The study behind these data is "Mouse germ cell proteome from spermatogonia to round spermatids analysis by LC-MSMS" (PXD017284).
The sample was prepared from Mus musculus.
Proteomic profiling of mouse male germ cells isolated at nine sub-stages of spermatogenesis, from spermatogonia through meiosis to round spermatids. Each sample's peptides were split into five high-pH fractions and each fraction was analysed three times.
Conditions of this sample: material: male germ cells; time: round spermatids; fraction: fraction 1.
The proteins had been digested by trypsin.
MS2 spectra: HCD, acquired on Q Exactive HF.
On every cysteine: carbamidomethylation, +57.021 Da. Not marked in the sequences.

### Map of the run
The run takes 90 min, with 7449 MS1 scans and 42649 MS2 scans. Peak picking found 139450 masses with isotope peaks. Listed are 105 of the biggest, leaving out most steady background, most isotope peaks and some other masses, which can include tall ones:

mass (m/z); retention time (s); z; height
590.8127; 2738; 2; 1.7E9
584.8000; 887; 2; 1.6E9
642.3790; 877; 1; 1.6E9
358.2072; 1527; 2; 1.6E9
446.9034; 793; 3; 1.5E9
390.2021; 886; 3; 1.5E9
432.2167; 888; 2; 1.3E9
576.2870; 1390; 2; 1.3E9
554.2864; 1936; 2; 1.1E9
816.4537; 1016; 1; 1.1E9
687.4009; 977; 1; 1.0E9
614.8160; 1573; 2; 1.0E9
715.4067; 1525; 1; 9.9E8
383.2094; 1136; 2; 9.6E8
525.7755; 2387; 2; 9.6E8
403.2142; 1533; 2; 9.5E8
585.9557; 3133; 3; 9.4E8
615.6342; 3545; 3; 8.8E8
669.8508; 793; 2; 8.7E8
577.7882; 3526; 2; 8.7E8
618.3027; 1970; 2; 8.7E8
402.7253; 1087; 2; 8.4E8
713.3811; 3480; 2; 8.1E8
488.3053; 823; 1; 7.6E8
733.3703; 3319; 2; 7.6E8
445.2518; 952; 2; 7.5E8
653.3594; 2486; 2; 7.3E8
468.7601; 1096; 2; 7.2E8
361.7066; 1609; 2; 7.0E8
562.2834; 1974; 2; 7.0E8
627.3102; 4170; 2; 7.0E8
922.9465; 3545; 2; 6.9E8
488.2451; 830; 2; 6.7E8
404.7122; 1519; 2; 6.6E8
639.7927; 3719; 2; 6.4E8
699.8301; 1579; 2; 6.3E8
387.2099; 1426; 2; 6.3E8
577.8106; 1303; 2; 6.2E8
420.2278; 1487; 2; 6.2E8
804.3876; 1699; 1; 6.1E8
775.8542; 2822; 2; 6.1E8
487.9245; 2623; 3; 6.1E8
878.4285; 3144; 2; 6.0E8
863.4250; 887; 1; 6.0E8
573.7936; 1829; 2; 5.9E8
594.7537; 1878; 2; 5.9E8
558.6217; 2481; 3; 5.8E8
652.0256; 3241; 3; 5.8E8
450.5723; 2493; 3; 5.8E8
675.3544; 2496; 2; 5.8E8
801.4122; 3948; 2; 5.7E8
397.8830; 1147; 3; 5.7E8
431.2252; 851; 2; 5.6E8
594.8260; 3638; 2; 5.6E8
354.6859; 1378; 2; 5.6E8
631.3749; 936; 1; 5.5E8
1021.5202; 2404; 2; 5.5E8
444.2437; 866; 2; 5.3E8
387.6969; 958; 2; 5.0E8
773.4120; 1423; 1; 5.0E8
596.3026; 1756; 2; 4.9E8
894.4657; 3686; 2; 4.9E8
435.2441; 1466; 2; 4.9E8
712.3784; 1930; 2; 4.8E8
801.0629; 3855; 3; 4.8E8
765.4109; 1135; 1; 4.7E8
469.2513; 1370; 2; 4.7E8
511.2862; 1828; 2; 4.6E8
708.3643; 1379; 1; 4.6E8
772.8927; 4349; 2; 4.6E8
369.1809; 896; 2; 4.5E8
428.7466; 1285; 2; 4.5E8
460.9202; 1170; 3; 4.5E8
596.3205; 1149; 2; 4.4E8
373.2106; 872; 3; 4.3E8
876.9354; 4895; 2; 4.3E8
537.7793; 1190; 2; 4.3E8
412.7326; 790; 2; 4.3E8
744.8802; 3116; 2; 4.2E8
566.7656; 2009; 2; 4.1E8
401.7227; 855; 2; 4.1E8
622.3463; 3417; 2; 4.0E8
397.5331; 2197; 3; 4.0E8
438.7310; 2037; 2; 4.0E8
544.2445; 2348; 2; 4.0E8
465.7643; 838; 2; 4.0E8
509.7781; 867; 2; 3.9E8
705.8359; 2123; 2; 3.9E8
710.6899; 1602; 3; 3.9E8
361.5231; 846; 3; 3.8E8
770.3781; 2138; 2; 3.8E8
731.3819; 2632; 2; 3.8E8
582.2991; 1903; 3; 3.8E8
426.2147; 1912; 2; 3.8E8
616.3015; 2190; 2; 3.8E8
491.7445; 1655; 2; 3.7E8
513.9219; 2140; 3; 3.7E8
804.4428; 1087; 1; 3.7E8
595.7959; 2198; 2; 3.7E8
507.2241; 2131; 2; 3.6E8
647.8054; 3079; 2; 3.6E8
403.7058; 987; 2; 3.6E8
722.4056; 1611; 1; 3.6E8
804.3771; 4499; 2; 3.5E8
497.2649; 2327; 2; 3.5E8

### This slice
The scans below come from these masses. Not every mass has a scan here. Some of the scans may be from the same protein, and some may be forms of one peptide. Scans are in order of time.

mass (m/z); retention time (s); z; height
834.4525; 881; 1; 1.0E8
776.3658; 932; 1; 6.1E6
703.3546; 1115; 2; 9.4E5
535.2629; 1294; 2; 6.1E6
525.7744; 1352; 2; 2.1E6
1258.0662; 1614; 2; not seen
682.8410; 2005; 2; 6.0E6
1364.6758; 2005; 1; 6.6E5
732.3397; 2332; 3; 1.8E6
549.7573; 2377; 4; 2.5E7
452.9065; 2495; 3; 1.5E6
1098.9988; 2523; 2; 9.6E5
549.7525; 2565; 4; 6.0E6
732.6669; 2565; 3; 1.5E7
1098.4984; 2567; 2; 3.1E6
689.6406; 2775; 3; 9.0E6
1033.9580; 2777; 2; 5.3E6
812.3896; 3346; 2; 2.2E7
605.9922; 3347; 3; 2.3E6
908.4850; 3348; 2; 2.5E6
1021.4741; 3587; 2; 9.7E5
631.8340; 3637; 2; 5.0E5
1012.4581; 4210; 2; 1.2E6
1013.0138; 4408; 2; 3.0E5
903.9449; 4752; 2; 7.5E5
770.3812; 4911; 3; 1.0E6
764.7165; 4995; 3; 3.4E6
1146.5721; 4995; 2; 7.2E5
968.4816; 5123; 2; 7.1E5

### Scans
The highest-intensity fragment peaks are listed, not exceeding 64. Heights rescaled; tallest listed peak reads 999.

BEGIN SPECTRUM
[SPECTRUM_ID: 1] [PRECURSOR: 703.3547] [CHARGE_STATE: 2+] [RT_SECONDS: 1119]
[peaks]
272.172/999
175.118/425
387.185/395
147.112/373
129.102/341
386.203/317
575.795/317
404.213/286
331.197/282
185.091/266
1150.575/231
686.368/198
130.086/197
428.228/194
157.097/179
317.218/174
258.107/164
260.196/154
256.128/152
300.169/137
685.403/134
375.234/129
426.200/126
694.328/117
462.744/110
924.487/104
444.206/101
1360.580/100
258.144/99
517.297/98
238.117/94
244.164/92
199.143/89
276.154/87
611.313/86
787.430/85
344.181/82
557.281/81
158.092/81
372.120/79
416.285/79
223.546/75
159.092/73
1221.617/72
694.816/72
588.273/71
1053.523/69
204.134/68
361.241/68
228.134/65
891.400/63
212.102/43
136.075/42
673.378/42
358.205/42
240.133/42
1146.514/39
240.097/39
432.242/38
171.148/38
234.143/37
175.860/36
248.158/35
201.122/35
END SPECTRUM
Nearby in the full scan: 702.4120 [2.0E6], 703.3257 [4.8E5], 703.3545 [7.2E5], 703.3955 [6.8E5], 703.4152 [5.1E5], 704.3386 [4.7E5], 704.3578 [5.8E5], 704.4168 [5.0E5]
Possible identities:
- SPAPEHNQEVGLK | almost certain
Source protein: G kinase-anchoring protein 1 (Gkap1, Q9JMB0)
Assigned peaks:
y1-H2O	129.102
y1-NH3	130.086
y1	147.112
a2	157.097
b2	185.091
a3	228.134
b3-H2O	238.117
b3	256.128
y2	260.196
y3	317.218
y4	416.285
y8(2+)	462.744
y10(2+)	575.795
y11(2+)	611.313
y7	787.430
y8	924.487
y9	1053.523
b11	1146.514
y10	1150.575
y11	1221.617

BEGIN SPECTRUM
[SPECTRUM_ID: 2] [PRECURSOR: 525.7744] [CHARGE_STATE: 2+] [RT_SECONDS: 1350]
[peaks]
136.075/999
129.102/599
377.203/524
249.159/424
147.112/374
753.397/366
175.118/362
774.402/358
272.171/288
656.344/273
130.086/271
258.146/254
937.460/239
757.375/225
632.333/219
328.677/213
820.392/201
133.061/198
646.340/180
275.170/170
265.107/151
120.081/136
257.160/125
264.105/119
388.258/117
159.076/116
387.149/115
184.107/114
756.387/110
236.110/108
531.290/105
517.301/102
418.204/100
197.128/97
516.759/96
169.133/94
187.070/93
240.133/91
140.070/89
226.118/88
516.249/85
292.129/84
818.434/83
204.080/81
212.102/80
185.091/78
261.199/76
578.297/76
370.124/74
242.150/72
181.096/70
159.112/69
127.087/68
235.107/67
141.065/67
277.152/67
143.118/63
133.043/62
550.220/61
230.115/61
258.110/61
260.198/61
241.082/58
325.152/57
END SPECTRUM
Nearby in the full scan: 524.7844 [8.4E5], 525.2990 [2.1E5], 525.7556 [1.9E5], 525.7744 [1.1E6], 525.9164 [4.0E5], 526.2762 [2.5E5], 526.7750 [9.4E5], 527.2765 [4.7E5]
Possible identities:
- IYQEEIQK | almost certain
Source protein: long-chain-fatty-acid--CoA ligase (Acsbg3, Q08EE8)
Assigned peaks:
y1-H2O	129.102
y1-NH3	130.086
immonium Y	136.075
y1	147.112
a2	249.159
y2-H2O	257.160
y2-NH3	258.146
y2	275.170
b2	277.152
int. QEE	387.149
y3	388.258
b4-H2O	516.249
y4	517.301
y5	646.340
y6-H2O	756.387
y6-NH3	757.375
y6	774.402
y7	937.460
Probable co-eluting peptide: QTGMTLNER (2+, m/z 525.25): y1 175.118, b2 230.115, y3 418.204, y4 531.290, y5 632.333, y7 820.392

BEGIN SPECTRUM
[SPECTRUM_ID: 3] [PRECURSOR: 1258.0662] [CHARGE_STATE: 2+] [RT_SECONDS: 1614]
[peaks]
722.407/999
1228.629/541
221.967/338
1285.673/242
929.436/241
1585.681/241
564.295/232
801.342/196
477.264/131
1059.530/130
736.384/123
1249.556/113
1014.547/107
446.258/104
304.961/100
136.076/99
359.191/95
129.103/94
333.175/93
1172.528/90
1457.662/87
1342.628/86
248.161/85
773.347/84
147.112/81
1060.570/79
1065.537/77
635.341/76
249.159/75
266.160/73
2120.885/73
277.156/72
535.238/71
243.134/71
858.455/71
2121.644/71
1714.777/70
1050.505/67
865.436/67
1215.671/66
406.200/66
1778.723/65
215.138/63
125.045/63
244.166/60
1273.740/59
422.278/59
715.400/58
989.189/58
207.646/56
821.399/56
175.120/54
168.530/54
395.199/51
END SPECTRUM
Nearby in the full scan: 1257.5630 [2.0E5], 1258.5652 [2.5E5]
Possible identities:
- LEYEEHKQDYENAETASTQTK as its M+1 isotope | almost certain
Source protein: G kinase-anchoring protein 1 (Gkap1, Q9JMB0)
Assigned peaks:
y1-H2O	129.103
immonium Y	136.076
y1	147.112
a2	215.138
b2	243.134
y2	248.161
y3-NH3	359.191
b3	406.200
y4	477.264
b4	535.238
y5	564.295
y6	635.341
y7	736.384
a6	773.347
b6	801.342
y8	865.436
b7	929.436
y10	1050.505
b9	1172.528
y12	1342.628
y13	1457.662
y14	1585.681
b14	1778.723
b18-H2O	2120.885

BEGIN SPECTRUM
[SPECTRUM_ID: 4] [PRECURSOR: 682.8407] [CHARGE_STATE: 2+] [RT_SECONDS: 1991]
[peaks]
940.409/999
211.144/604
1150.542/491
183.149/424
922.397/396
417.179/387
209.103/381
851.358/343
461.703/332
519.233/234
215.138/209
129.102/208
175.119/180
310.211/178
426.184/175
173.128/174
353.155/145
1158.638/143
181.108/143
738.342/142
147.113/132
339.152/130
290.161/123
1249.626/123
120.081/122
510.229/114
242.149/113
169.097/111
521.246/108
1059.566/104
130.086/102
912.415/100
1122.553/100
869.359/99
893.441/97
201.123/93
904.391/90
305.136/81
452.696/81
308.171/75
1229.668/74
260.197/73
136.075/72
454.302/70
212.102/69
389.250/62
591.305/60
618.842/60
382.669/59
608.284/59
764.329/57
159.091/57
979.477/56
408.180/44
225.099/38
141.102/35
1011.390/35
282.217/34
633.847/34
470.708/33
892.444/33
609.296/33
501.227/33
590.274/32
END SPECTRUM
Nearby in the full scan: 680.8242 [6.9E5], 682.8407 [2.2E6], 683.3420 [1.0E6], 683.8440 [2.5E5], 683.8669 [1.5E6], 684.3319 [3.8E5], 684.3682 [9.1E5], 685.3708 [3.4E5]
Possible identities:
- HSQPASSSSAPLVP | almost certain
Source protein: Chromodomain-helicase-DNA-binding protein 1-like (Chd1l, Q9CXF7)
Assigned peaks:
int. PA-CO	141.102
int. PA	169.097
int. PL-CO	183.149
int. PL	211.144
y2	215.138
b2	225.099
y3-H2O	310.211
b7-H2O(2+)	339.152
b3	353.155
b8-H2O(2+)	382.669
b9-H2O(2+)	426.184
b10-H2O(2+)	461.703
b10(2+)	470.708
b11-H2O(2+)	510.229
b11(2+)	519.233
b5	521.246
b6	608.284
b8-H2O	764.329
b9-H2O	851.358
a10	912.415
b10-H2O	922.397
b10	940.409
a12	1122.553
b12	1150.542
b13	1249.626

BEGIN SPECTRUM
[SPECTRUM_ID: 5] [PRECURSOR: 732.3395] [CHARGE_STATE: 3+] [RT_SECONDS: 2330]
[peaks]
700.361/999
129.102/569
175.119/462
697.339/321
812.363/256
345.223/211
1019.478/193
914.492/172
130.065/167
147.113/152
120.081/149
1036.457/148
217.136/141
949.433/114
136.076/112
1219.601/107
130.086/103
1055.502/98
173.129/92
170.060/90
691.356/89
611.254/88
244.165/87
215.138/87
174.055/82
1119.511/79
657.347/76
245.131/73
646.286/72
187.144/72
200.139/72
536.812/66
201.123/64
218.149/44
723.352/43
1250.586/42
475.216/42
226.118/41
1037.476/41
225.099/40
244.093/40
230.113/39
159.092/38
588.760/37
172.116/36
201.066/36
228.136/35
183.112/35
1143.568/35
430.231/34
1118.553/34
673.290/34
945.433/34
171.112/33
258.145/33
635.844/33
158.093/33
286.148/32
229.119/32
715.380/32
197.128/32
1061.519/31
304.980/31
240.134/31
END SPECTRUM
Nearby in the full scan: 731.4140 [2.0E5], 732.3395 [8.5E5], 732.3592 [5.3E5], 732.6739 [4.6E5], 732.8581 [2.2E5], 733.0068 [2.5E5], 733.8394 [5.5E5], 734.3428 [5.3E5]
Possible identities:
- KAEESNSAQTLSHDGGFFNR | highly likely
Source protein: G kinase-anchoring protein 1 (Gkap1, Q9JMB0)
Assigned peaks:
immonium F	120.081
y1-NH3	158.093
y1	175.119
b2-NH3	183.112
b2	200.139
int. QTLS	430.231
y8(2+)	475.216
y6	697.339
y7	812.363
b9	945.433
y8	949.433
y9	1036.457
y11	1250.586

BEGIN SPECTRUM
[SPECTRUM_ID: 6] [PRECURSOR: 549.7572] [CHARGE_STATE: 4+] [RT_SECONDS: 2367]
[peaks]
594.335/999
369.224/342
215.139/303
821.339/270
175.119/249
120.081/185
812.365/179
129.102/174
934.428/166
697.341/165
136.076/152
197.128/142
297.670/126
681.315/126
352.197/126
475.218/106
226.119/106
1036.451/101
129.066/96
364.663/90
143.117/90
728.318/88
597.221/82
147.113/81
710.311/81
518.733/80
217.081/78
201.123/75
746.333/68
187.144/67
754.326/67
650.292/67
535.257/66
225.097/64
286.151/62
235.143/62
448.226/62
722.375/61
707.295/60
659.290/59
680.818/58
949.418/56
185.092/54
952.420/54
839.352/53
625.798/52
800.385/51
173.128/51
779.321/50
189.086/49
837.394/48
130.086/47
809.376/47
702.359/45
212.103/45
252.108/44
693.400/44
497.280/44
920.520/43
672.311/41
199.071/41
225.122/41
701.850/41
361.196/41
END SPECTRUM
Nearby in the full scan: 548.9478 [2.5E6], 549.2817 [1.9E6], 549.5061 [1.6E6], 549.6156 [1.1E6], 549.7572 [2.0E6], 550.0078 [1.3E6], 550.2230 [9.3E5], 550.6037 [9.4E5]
Possible identities:
- KAEESNSAQTLSHDGGFFNR as its M+1 isotope | highly likely
Source protein: G kinase-anchoring protein 1 (Gkap1, Q9JMB0)
Assigned peaks:
immonium F	120.081
y1	175.119
b7-H2O(2+)	364.663
y8(2+)	475.218
y9(2+)	518.733
y11(2+)	625.798
b6	659.290
y12-H2O(2+)	680.818
y12-NH3(2+)	681.315
y6	697.341
b7-H2O	728.318
b7	746.333
y7	812.365
y8	949.418
y9	1036.451

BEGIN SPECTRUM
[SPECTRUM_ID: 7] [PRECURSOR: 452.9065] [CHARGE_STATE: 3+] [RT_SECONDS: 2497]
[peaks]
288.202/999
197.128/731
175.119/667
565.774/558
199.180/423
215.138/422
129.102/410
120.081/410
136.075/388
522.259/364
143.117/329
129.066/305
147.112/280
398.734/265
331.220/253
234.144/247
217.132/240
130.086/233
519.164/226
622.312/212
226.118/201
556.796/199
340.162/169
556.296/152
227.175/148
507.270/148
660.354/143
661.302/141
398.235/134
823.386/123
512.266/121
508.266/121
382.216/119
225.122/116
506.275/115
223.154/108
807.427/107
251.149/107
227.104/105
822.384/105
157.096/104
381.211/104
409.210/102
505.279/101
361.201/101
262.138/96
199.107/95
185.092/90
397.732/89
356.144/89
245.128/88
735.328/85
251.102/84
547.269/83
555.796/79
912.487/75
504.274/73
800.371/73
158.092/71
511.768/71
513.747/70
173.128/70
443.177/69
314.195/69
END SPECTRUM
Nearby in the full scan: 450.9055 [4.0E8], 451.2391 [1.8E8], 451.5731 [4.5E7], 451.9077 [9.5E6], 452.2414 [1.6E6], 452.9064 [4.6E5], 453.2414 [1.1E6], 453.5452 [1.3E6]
Possible identities:
- ILSPEELEDRR | almost certain
Source protein: Chromodomain-helicase-DNA-binding protein 1-like (Chd1l, Q9CXF7)
Assigned peaks:
y1-NH3	158.092
y1	175.119
a2	199.180
b2	227.175
y2-NH3	314.195
y2	331.220
int. PEE	356.144
y6(2+)	409.210
int. SPEE	443.177
y8-NH3(2+)	513.747
y8(2+)	522.259
y9(2+)	565.774
y10(2+)	622.312

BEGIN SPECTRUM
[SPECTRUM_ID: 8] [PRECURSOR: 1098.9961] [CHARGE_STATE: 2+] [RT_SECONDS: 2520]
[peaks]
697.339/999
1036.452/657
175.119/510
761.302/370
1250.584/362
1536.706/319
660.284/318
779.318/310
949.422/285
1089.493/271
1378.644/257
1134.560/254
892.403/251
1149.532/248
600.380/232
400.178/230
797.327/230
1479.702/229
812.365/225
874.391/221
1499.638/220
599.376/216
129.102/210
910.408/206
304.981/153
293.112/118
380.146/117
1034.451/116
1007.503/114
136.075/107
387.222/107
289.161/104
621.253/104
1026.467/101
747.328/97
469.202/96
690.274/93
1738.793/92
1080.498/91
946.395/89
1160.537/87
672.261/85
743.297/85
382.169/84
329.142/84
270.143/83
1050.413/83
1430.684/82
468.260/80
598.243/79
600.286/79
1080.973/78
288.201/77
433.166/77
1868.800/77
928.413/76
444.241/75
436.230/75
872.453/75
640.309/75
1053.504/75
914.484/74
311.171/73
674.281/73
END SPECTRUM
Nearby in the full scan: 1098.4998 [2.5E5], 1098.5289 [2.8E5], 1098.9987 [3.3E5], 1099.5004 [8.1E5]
Possible identities:
- KAEESN[+0.9840]SAQTLSHDGGFFNR as its M+1 isotope | highly likely
Source protein: G kinase-anchoring protein 1 (Gkap1, Q9JMB0)
Assigned peaks:
y1	175.119
y2	289.161
b3-H2O	311.171
y3	436.230
y5	640.309
b6	660.284
y6	697.339
y7	812.365
b9-H2O	928.413
b9	946.395
y8	949.422
y19(2+)	1034.451
y9	1036.452
parent-H2O(2+)	1089.493
y10	1149.532
b11	1160.537
y11	1250.584
y12	1378.644
b14	1499.638
y14	1536.706
y16	1738.793

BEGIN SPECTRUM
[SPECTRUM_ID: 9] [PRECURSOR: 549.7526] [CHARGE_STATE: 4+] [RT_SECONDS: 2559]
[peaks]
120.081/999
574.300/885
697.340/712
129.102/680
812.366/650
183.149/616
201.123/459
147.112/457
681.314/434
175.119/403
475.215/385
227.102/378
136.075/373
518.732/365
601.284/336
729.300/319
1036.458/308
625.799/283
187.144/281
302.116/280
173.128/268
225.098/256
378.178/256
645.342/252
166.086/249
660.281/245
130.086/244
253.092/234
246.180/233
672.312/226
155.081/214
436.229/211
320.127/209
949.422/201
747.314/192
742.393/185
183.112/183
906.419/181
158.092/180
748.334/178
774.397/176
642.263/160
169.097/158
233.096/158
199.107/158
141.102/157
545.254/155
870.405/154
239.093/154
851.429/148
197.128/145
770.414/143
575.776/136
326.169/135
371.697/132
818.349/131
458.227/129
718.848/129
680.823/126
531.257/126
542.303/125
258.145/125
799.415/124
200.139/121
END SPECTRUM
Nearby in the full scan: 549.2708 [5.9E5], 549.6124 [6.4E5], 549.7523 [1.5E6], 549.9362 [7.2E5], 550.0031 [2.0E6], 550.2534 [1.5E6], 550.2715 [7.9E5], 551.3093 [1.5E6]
Compared with scan 5, this peptide measures about 0.98 Da heavier. Recurring here: scan 5's b2, y1, y6, y7, y8, y8(2+) and y9.
Possible identities:
- KAEESN[+0.9840]SAQTLSHDGGFFNR | almost certain
Source protein: G kinase-anchoring protein 1 (Gkap1, Q9JMB0)
Assigned peaks:
immonium F	120.081
y1-NH3	158.092
y1	175.119
b2-NH3	183.112
b2	200.139
y3	436.229
b4	458.227
y8(2+)	475.215
y9(2+)	518.732
b5	545.254
y11(2+)	625.799
b6	660.281
y12-H2O(2+)	680.823
y12-NH3(2+)	681.314
y6	697.340
b7-H2O	729.300
b7	747.314
y7	812.366
b8	818.349
y8	949.422
y9	1036.458

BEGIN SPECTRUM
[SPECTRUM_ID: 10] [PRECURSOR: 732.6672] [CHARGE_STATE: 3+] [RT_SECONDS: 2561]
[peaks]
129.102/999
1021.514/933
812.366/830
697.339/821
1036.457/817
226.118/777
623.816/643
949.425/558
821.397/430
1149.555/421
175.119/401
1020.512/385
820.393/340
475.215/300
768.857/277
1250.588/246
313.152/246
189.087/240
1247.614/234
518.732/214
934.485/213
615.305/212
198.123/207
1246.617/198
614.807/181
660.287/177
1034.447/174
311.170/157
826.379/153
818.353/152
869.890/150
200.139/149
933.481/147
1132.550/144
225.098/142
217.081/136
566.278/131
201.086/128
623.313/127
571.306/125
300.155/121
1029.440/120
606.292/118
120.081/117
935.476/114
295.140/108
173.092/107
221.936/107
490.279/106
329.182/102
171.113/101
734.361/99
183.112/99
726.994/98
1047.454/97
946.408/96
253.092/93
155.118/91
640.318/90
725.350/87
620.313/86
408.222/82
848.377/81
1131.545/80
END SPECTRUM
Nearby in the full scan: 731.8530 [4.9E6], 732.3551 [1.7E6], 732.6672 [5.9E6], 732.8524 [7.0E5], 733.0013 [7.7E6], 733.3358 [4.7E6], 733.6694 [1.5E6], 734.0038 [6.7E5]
Same neutral mass as scan 9, in a different charge state and at about the same time. Recurring here: scan 9's b8, y1, y6, y7, y8, y8(2+), y9 and y9(2+).
Possible identities:
- KAEESN[+0.9840]SAQTLSHDGGFFNR | almost certain
Source protein: G kinase-anchoring protein 1 (Gkap1, Q9JMB0)
Assigned peaks:
immonium F	120.081
int. AE-CO	173.092
y1	175.119
b2-NH3	183.112
int. ES-CO	189.087
b2	200.139
int. AE	201.086
int. ES	217.081
int. SH	225.098
int. HD	253.092
b3-H2O	311.170
b3	329.182
y8(2+)	475.215
y9(2+)	518.732
y5	640.318
b6	660.287
y6	697.339
y13(2+)	725.350
parent-NH3(3+)	726.994
y14(2+)	768.857
y7	812.366
b8	818.353
y15(2+)	826.379
y16(2+)	869.890
b9	946.408
y8	949.425
b10-H2O	1029.440
y19(2+)	1034.447
y9	1036.457
b10	1047.454
y11	1250.588

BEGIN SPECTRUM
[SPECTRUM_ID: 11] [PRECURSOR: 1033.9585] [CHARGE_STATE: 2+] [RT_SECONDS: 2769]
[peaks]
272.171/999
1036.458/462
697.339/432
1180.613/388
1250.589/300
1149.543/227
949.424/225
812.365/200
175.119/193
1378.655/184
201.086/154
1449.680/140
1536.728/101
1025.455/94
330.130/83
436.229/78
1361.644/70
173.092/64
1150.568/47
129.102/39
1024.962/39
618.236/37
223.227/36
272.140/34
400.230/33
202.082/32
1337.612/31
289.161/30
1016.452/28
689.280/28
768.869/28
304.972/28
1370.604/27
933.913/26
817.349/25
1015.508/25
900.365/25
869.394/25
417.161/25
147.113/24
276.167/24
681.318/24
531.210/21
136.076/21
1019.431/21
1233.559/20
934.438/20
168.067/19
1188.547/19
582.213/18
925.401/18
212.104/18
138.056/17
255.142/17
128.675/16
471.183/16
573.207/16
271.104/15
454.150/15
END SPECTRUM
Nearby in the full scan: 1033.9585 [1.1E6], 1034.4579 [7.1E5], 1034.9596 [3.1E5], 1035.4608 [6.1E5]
Compared with scan 5, this peptide measures about 128.09 Da lighter. Recurring here: scan 5's y1, y6, y7, y8, y9 and y11.
Possible identities:
- AEESNSAQTLSHDGGFFNR | almost certain
Source protein: G kinase-anchoring protein 1 (Gkap1, Q9JMB0)
Assigned peaks:
a2	173.092
y1	175.119
b2	201.086
int. SN	202.082
y2-NH3	272.140
y2	289.161
b3	330.130
b4	417.161
y3	436.229
b5	531.210
b6	618.236
y12-NH3(2+)	681.318
b7	689.280
y6	697.339
y14(2+)	768.869
y7	812.365
y16(2+)	869.394
b9-H2O	900.365
y17-NH3(2+)	925.401
y17(2+)	933.913
y8	949.424
y9-NH3	1019.431
parent-H2O(2+)	1024.962
parent-NH3(2+)	1025.455
y9	1036.458
y10	1149.543
y11-NH3	1233.559
y11	1250.589
y12	1378.655
y13	1449.680
y14	1536.728

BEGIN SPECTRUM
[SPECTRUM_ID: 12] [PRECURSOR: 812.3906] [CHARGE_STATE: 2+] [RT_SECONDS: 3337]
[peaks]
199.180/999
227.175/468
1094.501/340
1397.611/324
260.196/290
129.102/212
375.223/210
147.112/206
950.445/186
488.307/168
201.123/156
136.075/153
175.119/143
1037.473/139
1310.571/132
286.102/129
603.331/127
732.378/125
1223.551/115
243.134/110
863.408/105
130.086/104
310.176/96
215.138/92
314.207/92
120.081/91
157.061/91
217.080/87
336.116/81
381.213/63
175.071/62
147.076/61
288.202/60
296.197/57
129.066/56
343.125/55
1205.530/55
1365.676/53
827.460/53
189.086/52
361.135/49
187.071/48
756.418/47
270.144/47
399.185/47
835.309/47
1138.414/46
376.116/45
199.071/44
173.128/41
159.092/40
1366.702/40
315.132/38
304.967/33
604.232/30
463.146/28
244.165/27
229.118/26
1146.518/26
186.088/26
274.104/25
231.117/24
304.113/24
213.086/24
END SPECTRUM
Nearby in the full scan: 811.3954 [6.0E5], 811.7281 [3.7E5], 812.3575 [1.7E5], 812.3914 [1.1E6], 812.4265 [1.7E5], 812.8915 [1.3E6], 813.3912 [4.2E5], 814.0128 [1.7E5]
Possible identities:
- LLSSEGSSMEDIDLK | almost certain
Source protein: Chromodomain-helicase-DNA-binding protein 1-like (Chd1l, Q9CXF7)
Assigned peaks:
y1-H2O	129.102
y1-NH3	130.086
int. SS-CO	147.076
y1	147.112
int. SS-H2O	157.061
int. LS-CO	173.128
int. SS	175.071
int. EG	187.071
int. SE-CO	189.086
int. SE-H2O	199.071
a2	199.180
int. LS	201.123
int. SE	217.080
b2	227.175
int. DI	229.118
y2	260.196
int. SEG	274.104
int. SSE-H2O	286.102
b3-H2O	296.197
int. SSE	304.113
b3	314.207
int. SSEG	361.135
y3	375.223
int. MED	376.116
int. SMED	463.146
y4	488.307
y5	603.331
y6	732.378
y7	863.408
y8	950.445
y9	1037.473
y10	1094.501
y11-H2O	1205.530
y11	1223.551
y12	1310.571
y13	1397.611

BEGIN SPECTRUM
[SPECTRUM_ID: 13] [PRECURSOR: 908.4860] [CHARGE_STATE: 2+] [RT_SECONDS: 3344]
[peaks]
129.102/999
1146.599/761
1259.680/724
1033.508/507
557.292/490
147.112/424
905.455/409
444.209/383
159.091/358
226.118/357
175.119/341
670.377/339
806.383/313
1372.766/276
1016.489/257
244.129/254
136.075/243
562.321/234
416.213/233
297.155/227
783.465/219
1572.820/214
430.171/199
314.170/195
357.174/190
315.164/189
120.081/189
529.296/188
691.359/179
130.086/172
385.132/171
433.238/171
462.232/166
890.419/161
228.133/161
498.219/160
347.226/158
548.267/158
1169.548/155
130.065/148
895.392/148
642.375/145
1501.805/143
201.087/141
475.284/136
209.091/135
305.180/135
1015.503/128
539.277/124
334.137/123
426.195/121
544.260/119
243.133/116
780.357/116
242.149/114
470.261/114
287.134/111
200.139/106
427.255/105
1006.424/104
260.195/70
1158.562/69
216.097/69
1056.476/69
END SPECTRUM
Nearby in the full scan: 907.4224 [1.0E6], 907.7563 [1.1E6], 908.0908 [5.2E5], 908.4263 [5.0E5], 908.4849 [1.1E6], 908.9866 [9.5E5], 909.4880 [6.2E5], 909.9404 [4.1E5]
Possible identities:
- DKAEILLQVDESQSIK | almost certain
Source protein: G kinase-anchoring protein 1 (Gkap1, Q9JMB0)
Assigned peaks:
y1-H2O	129.102
y1-NH3	130.086
y1	147.112
int. KA	200.139
int. AE	201.087
int. SQ	216.097
b2-H2O	226.118
int. QV	228.133
int. LQ	242.149
int. EI	243.133
b2	244.129
y2	260.195
b3-H2O	297.155
int. AEI	314.170
b3	315.164
y3	347.226
a4	416.213
b4-H2O	426.195
int. AEIL	427.255
b4	444.209
y4	475.284
a5	529.296
b5-H2O	539.277
b5	557.292
y5	562.321
b6	670.377
y6	691.359
b7	783.465
y7	806.383
y8	905.455
y9-H2O	1015.503
y9-NH3	1016.489
y9	1033.508
y10	1146.599
y11	1259.680
y12	1372.766
y13	1501.805
y14	1572.820

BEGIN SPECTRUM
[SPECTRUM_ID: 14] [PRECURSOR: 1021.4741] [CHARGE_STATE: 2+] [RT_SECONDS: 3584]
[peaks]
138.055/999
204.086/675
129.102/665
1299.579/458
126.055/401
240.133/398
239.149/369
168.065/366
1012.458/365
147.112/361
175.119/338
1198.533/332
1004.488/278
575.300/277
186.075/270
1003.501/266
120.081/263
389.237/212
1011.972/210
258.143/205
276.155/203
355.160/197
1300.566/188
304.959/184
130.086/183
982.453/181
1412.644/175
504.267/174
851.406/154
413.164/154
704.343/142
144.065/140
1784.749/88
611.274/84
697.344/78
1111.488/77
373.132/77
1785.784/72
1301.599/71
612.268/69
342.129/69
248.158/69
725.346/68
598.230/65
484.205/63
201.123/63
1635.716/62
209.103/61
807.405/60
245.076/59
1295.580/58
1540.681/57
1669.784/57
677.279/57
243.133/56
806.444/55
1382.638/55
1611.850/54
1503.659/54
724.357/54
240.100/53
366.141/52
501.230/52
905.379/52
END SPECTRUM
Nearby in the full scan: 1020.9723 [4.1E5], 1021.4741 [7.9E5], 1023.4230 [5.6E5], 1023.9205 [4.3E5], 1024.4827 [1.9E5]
Possible identities:
- QKDEQLTSEMFEADLEK as its M+1 isotope | almost certain
Source protein: G kinase-anchoring protein 1 (Gkap1, Q9JMB0)
Assigned peaks:
immonium F	120.081
y1-H2O	129.102
y1-NH3	130.086
y1	147.112
b2-H2O	239.149
b2-NH3	240.133
int. LE	243.133
int. DE	245.076
y2-H2O	258.143
y2	276.155
b3-NH3	355.160
int. DEQ	373.132
y3	389.237
b4-NH3	484.205
b4	501.230
y4	504.267
y5	575.300
b5-H2O	611.274
b5-NH3	612.268
y6	704.343
b6-H2O	724.357
b6-NH3	725.346
y7	851.406
y8	982.453
parent-H2O(2+)	1011.972
parent-NH3(2+)	1012.458
y9	1111.488
y10	1198.533
y11	1299.579
y12	1412.644
y14	1669.784

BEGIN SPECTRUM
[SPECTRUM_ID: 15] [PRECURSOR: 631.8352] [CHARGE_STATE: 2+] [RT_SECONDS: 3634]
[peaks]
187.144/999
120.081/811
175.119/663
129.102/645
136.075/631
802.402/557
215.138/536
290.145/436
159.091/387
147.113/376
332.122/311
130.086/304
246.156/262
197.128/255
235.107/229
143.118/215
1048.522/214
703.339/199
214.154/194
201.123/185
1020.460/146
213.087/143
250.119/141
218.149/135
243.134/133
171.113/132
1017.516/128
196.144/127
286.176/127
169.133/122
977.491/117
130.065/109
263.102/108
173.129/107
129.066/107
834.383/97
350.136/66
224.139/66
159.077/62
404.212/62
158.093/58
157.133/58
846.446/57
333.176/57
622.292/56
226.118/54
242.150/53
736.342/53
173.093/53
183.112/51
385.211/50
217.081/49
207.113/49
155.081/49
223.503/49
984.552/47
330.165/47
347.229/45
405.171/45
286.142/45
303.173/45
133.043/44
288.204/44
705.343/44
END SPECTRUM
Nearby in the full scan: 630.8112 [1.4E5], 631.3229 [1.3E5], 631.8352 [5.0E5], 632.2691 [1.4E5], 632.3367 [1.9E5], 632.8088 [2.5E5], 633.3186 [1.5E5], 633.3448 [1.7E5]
Possible identities:
- TLAMDTILAN[+0.9840]AK | almost certain
Source protein: Glucosamine-6-phosphate deaminase 2 (Gnpda2, Q9CRC9)
Assigned peaks:
y1-H2O	129.102
y1-NH3	130.086
y1	147.113
a2	187.144
b2-H2O	197.128
y2-NH3	201.123
b2	215.138
y2	218.149
b3	286.176
int. DTI	330.165
y3	333.176
y4	404.212
y8	846.446
y9	977.491
y10	1048.522

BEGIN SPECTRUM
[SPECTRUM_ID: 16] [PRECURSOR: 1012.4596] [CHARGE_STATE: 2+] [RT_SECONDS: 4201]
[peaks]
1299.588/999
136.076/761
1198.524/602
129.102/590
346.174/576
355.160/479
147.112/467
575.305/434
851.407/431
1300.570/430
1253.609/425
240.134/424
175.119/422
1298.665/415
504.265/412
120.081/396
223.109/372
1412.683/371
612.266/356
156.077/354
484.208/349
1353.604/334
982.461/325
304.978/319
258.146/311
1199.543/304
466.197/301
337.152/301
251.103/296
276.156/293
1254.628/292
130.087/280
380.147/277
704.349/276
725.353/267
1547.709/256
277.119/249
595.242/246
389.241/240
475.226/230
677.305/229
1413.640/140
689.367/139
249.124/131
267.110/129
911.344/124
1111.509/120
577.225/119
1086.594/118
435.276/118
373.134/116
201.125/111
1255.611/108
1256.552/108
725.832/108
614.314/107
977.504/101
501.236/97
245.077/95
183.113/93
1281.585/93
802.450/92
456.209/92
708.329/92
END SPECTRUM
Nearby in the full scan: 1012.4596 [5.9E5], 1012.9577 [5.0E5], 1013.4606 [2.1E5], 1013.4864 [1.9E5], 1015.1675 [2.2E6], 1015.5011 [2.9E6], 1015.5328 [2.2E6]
Possible identities:
- [-17.0265]-QKDEQLTSEMFEADLEK | almost certain
Source protein: G kinase-anchoring protein 1 (Gkap1, Q9JMB0)
Assigned peaks:
immonium F	120.081
y1-H2O	129.102
y1-NH3	130.087
y1	147.112
b2-NH3	223.109
b2	240.134
int. DE	245.077
int. FE-CO	249.124
y2-H2O	258.146
y2	276.156
int. FE	277.119
b3-H2O	337.152
b3	355.160
int. DEQ	373.134
y3	389.241
a4	456.209
b4-H2O	466.197
b4	484.208
int. KDEQ	501.236
y4	504.265
y5	575.305
b5-NH3	595.242
b5	612.266
y6	704.349
b6-NH3	708.329
b6	725.353
y7	851.407
y8	982.461
y9	1111.509
y10	1198.524
y11-H2O	1281.585
y11	1299.588
y12	1412.683

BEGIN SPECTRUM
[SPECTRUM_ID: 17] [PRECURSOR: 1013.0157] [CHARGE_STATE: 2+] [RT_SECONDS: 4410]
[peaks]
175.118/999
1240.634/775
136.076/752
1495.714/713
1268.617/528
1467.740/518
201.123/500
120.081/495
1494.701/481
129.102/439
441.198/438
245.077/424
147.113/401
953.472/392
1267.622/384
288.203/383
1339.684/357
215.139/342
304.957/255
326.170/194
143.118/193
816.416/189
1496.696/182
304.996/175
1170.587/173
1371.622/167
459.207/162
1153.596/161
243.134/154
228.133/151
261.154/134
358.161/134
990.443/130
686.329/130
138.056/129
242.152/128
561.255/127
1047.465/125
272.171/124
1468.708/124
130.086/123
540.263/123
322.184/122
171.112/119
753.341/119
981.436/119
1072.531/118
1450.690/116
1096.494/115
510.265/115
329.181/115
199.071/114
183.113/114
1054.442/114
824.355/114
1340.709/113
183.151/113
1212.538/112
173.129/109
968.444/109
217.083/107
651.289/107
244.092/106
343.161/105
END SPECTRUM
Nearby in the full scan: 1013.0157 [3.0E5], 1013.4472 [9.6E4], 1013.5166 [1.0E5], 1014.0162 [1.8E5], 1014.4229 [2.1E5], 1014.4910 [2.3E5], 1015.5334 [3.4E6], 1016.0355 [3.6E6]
Possible identities:
- N[+0.9840]ELTVQVSSLHAALEQER | almost certain
Source protein: G kinase-anchoring protein 1 (Gkap1, Q9JMB0)
Assigned peaks:
y1	175.118
a2	217.083
b2	245.077
int. LHA	322.184
int. TVQ	329.181
b3	358.161
b4-H2O	441.198
b4	459.207
b5-H2O	540.263
y4	561.255
b6	686.329
y7	816.416
y8	953.472
b10	1072.531
y10	1153.596
y11	1240.634
y12	1339.684
y13	1467.740

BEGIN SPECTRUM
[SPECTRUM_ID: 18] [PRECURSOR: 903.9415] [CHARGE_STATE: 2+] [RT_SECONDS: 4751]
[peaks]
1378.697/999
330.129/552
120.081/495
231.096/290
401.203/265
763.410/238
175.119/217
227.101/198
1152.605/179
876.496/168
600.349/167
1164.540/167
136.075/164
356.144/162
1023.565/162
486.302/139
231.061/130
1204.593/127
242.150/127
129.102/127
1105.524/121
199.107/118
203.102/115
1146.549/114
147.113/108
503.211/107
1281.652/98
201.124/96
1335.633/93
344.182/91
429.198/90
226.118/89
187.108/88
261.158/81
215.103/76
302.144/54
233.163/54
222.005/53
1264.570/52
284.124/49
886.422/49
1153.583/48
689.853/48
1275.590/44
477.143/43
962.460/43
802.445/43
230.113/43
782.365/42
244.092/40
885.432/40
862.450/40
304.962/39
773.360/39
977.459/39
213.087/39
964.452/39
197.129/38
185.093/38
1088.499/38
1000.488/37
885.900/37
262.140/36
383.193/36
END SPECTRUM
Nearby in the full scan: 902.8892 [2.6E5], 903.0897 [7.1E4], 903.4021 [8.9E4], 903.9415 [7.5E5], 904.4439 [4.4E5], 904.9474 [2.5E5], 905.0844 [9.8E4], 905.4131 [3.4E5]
Possible identities:
- TELQMVQDEASSLLDK | highly likely
Source protein: Family with sequence similarity 184, member A (Fam184a, E9PW83)
Assigned peaks:
y1-H2O	129.102
y1	147.113
a2	203.102
b2-H2O	213.087
b2	231.096
y2	262.140
b3	344.182
y8	862.450
y9	977.459
y10-NH3	1088.499
y10	1105.524
y11	1204.593
y12	1335.633

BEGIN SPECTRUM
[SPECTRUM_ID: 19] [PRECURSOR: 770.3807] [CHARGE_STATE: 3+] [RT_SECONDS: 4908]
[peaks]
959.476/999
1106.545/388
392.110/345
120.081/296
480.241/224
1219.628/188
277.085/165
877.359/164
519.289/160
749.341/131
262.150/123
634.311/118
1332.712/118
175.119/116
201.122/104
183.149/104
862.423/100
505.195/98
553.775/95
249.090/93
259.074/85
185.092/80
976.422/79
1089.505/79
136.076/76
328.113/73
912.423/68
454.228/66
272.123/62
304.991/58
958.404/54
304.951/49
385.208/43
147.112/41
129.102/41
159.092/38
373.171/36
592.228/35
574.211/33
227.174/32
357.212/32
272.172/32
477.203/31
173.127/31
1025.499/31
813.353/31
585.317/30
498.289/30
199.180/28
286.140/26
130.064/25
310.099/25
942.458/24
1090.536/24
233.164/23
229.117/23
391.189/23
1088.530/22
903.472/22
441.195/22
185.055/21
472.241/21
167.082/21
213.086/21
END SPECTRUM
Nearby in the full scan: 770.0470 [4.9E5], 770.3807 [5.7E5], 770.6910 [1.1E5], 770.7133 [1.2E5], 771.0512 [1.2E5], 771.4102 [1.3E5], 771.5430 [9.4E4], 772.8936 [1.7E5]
Possible identities:
- M[+15.9949]EDLSLGDVLLFPIDDKESR as its M+1 isotope | almost certain
Source protein: Chromodomain-helicase-DNA-binding protein 1-like (Chd1l, Q9CXF7)
Assigned peaks:
immonium F	120.081
int. LS-CO	173.127
y1	175.119
int. LL-CO	199.180
int. LS	201.122
b2-CH4SO	213.086
int. LL	227.174
int. DL	229.117
a2	249.090
b2-H2O	259.074
y2	262.150
int. GDV	272.123
b2	277.085
int. LGD	286.140
b3-CH4SO	328.113
int. DKE	373.171
int. LGDV	385.208
y3	391.189
b3	392.110
b4-CH4SO	441.195
int. IDDK	472.241
a4	477.203
y8(2+)	480.241
b4	505.195
y4	519.289
y9(2+)	553.775
b5-H2O	574.211
b5	592.228
y5	634.311
y6	749.341
y7	862.423
b8	877.359
b9-CH4SO	912.423
y8-NH3	942.458
y8	959.476
b9	976.422
y9-H2O	1088.530
b10	1089.505
y9	1106.545
y10	1219.628
y11	1332.712

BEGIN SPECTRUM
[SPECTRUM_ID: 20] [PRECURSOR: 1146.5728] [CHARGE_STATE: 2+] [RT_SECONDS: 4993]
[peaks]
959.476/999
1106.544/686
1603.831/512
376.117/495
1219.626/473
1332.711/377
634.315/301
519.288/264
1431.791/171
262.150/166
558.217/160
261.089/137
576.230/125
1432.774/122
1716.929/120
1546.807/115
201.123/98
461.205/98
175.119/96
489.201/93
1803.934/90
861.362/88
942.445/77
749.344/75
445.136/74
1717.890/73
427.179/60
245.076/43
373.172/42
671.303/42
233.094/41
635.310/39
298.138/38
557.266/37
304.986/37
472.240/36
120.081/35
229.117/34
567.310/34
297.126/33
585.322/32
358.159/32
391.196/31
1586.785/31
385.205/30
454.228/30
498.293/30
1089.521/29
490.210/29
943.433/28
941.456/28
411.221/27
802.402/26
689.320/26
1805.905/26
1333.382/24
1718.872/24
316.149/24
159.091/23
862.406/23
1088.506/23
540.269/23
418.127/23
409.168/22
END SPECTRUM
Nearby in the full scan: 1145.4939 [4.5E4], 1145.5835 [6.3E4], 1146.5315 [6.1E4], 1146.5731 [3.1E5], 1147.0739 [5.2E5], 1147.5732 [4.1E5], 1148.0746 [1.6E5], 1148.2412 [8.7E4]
Possible identities:
- MEDLSLGDVLLFPIDDKESR | almost certain
Source protein: Chromodomain-helicase-DNA-binding protein 1-like (Chd1l, Q9CXF7)
Assigned peaks:
immonium F	120.081
y1	175.119
int. LS	201.123
int. DL	229.117
a2	233.094
int. ED	245.076
b2	261.089
y2	262.150
int. DLS-H2O	298.138
int. DLS	316.149
int. EDL	358.159
int. DKE	373.172
b3	376.117
int. LGDV	385.205
y3	391.196
a4	461.205
int. IDDK	472.240
b4	489.201
y4	519.288
b5-H2O	558.217
b5	576.230
y5	634.315
b6-H2O	671.303
b6	689.320
y6	749.344
b8	861.362
y8-H2O	941.456
y8-NH3	942.445
y8	959.476
y9-NH3	1089.521
y9	1106.544
y10	1219.626
y11	1332.711
y12	1431.791
y13	1546.807
y14	1603.831
y15	1716.929
y16	1803.934

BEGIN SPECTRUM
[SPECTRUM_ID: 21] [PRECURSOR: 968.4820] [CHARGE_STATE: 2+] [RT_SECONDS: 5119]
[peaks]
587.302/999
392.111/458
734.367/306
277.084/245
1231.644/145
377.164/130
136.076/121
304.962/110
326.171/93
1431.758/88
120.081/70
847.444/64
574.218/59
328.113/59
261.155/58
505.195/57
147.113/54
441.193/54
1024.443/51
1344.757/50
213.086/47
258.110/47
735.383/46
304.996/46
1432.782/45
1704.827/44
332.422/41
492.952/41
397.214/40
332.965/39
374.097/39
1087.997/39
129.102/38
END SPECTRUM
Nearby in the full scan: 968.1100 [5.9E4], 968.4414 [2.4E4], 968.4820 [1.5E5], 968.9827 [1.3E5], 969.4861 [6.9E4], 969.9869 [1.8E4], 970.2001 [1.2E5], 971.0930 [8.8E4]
Possible identities:
- M[+15.9949]EDLSLGDVLLFPIDDK | almost certain
Source protein: Chromodomain-helicase-DNA-binding protein 1-like (Chd1l, Q9CXF7)
Assigned peaks:
immonium F	120.081
y1-H2O	129.102
y1	147.113
b2-CH4SO	213.086
b2	277.084
int. PID	326.171
b3-CH4SO	328.113
b3-H2O	374.097
y3	377.164
b3	392.111
b4-CH4SO	441.193
b4	505.195
b5-H2O	574.218
y5	587.302
y6	734.367
y7	847.444
y11	1231.644
y12	1344.757
y13	1431.758

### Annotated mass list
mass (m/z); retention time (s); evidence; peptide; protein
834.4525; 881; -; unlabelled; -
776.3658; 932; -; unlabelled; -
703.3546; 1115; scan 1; SPAPEHNQEVGLK; Gkap1
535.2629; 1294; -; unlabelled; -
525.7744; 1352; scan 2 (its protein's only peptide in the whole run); IYQEEIQK; Acsbg3 (rests on one peptide)
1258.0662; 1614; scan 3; LEYEEHKQDYENAETASTQTK as its M+1 isotope; Gkap1
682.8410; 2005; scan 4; HSQPASSSSAPLVP; Chd1l
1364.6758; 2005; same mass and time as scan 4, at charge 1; HSQPASSSSAPLVP; Chd1l
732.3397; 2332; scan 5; KAEESNSAQTLSHDGGFFNR; Gkap1
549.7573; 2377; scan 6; KAEESNSAQTLSHDGGFFNR as its M+1 isotope; Gkap1
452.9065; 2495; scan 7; ILSPEELEDRR; Chd1l
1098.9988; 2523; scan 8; KAEESN[+0.9840]SAQTLSHDGGFFNR as its M+1 isotope; Gkap1
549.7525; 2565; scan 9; KAEESN[+0.9840]SAQTLSHDGGFFNR; Gkap1
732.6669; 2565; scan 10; KAEESN[+0.9840]SAQTLSHDGGFFNR; Gkap1
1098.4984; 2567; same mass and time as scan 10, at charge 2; KAEESN[+0.9840]SAQTLSHDGGFFNR; Gkap1
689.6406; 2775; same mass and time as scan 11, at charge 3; AEESNSAQTLSHDGGFFNR; Gkap1
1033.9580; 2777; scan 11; AEESNSAQTLSHDGGFFNR; Gkap1
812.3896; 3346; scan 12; LLSSEGSSMEDIDLK; Chd1l
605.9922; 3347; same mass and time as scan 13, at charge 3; DKAEILLQVDESQSIK; Gkap1
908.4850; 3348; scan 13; DKAEILLQVDESQSIK; Gkap1
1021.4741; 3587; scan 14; QKDEQLTSEMFEADLEK as its M+1 isotope; Gkap1
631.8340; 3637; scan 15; TLAMDTILAN[+0.9840]AK; Gnpda2
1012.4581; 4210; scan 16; [-17.0265]-QKDEQLTSEMFEADLEK; Gkap1
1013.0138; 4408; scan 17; N[+0.9840]ELTVQVSSLHAALEQER; Gkap1
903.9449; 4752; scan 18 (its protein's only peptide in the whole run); TELQMVQDEASSLLDK; Fam184a (rests on one peptide)
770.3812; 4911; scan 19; M[+15.9949]EDLSLGDVLLFPIDDKESR as its M+1 isotope; Chd1l
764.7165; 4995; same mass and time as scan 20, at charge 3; MEDLSLGDVLLFPIDDKESR; Chd1l
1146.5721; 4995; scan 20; MEDLSLGDVLLFPIDDKESR; Chd1l
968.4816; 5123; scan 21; M[+15.9949]EDLSLGDVLLFPIDDK; Chd1l

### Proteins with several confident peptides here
- Scans 1, 3, 5, 6, 8, 9, 10, 11, 13, 14, 16 and 17: 7 peptides of G kinase-anchoring protein 1 (Gkap1, Q9JMB0). These scans cover residues 116-132, 139-159, 193-212, 239-251 and 304-337 of its 366 residues.
- Scans 4, 7, 12, 19, 20 and 21: 5 peptides of Chromodomain-helicase-DNA-binding protein 1-like (Chd1l, Q9CXF7). These scans cover residues 519-533, 639-649, 777-796 and 887-900 of its 900 residues.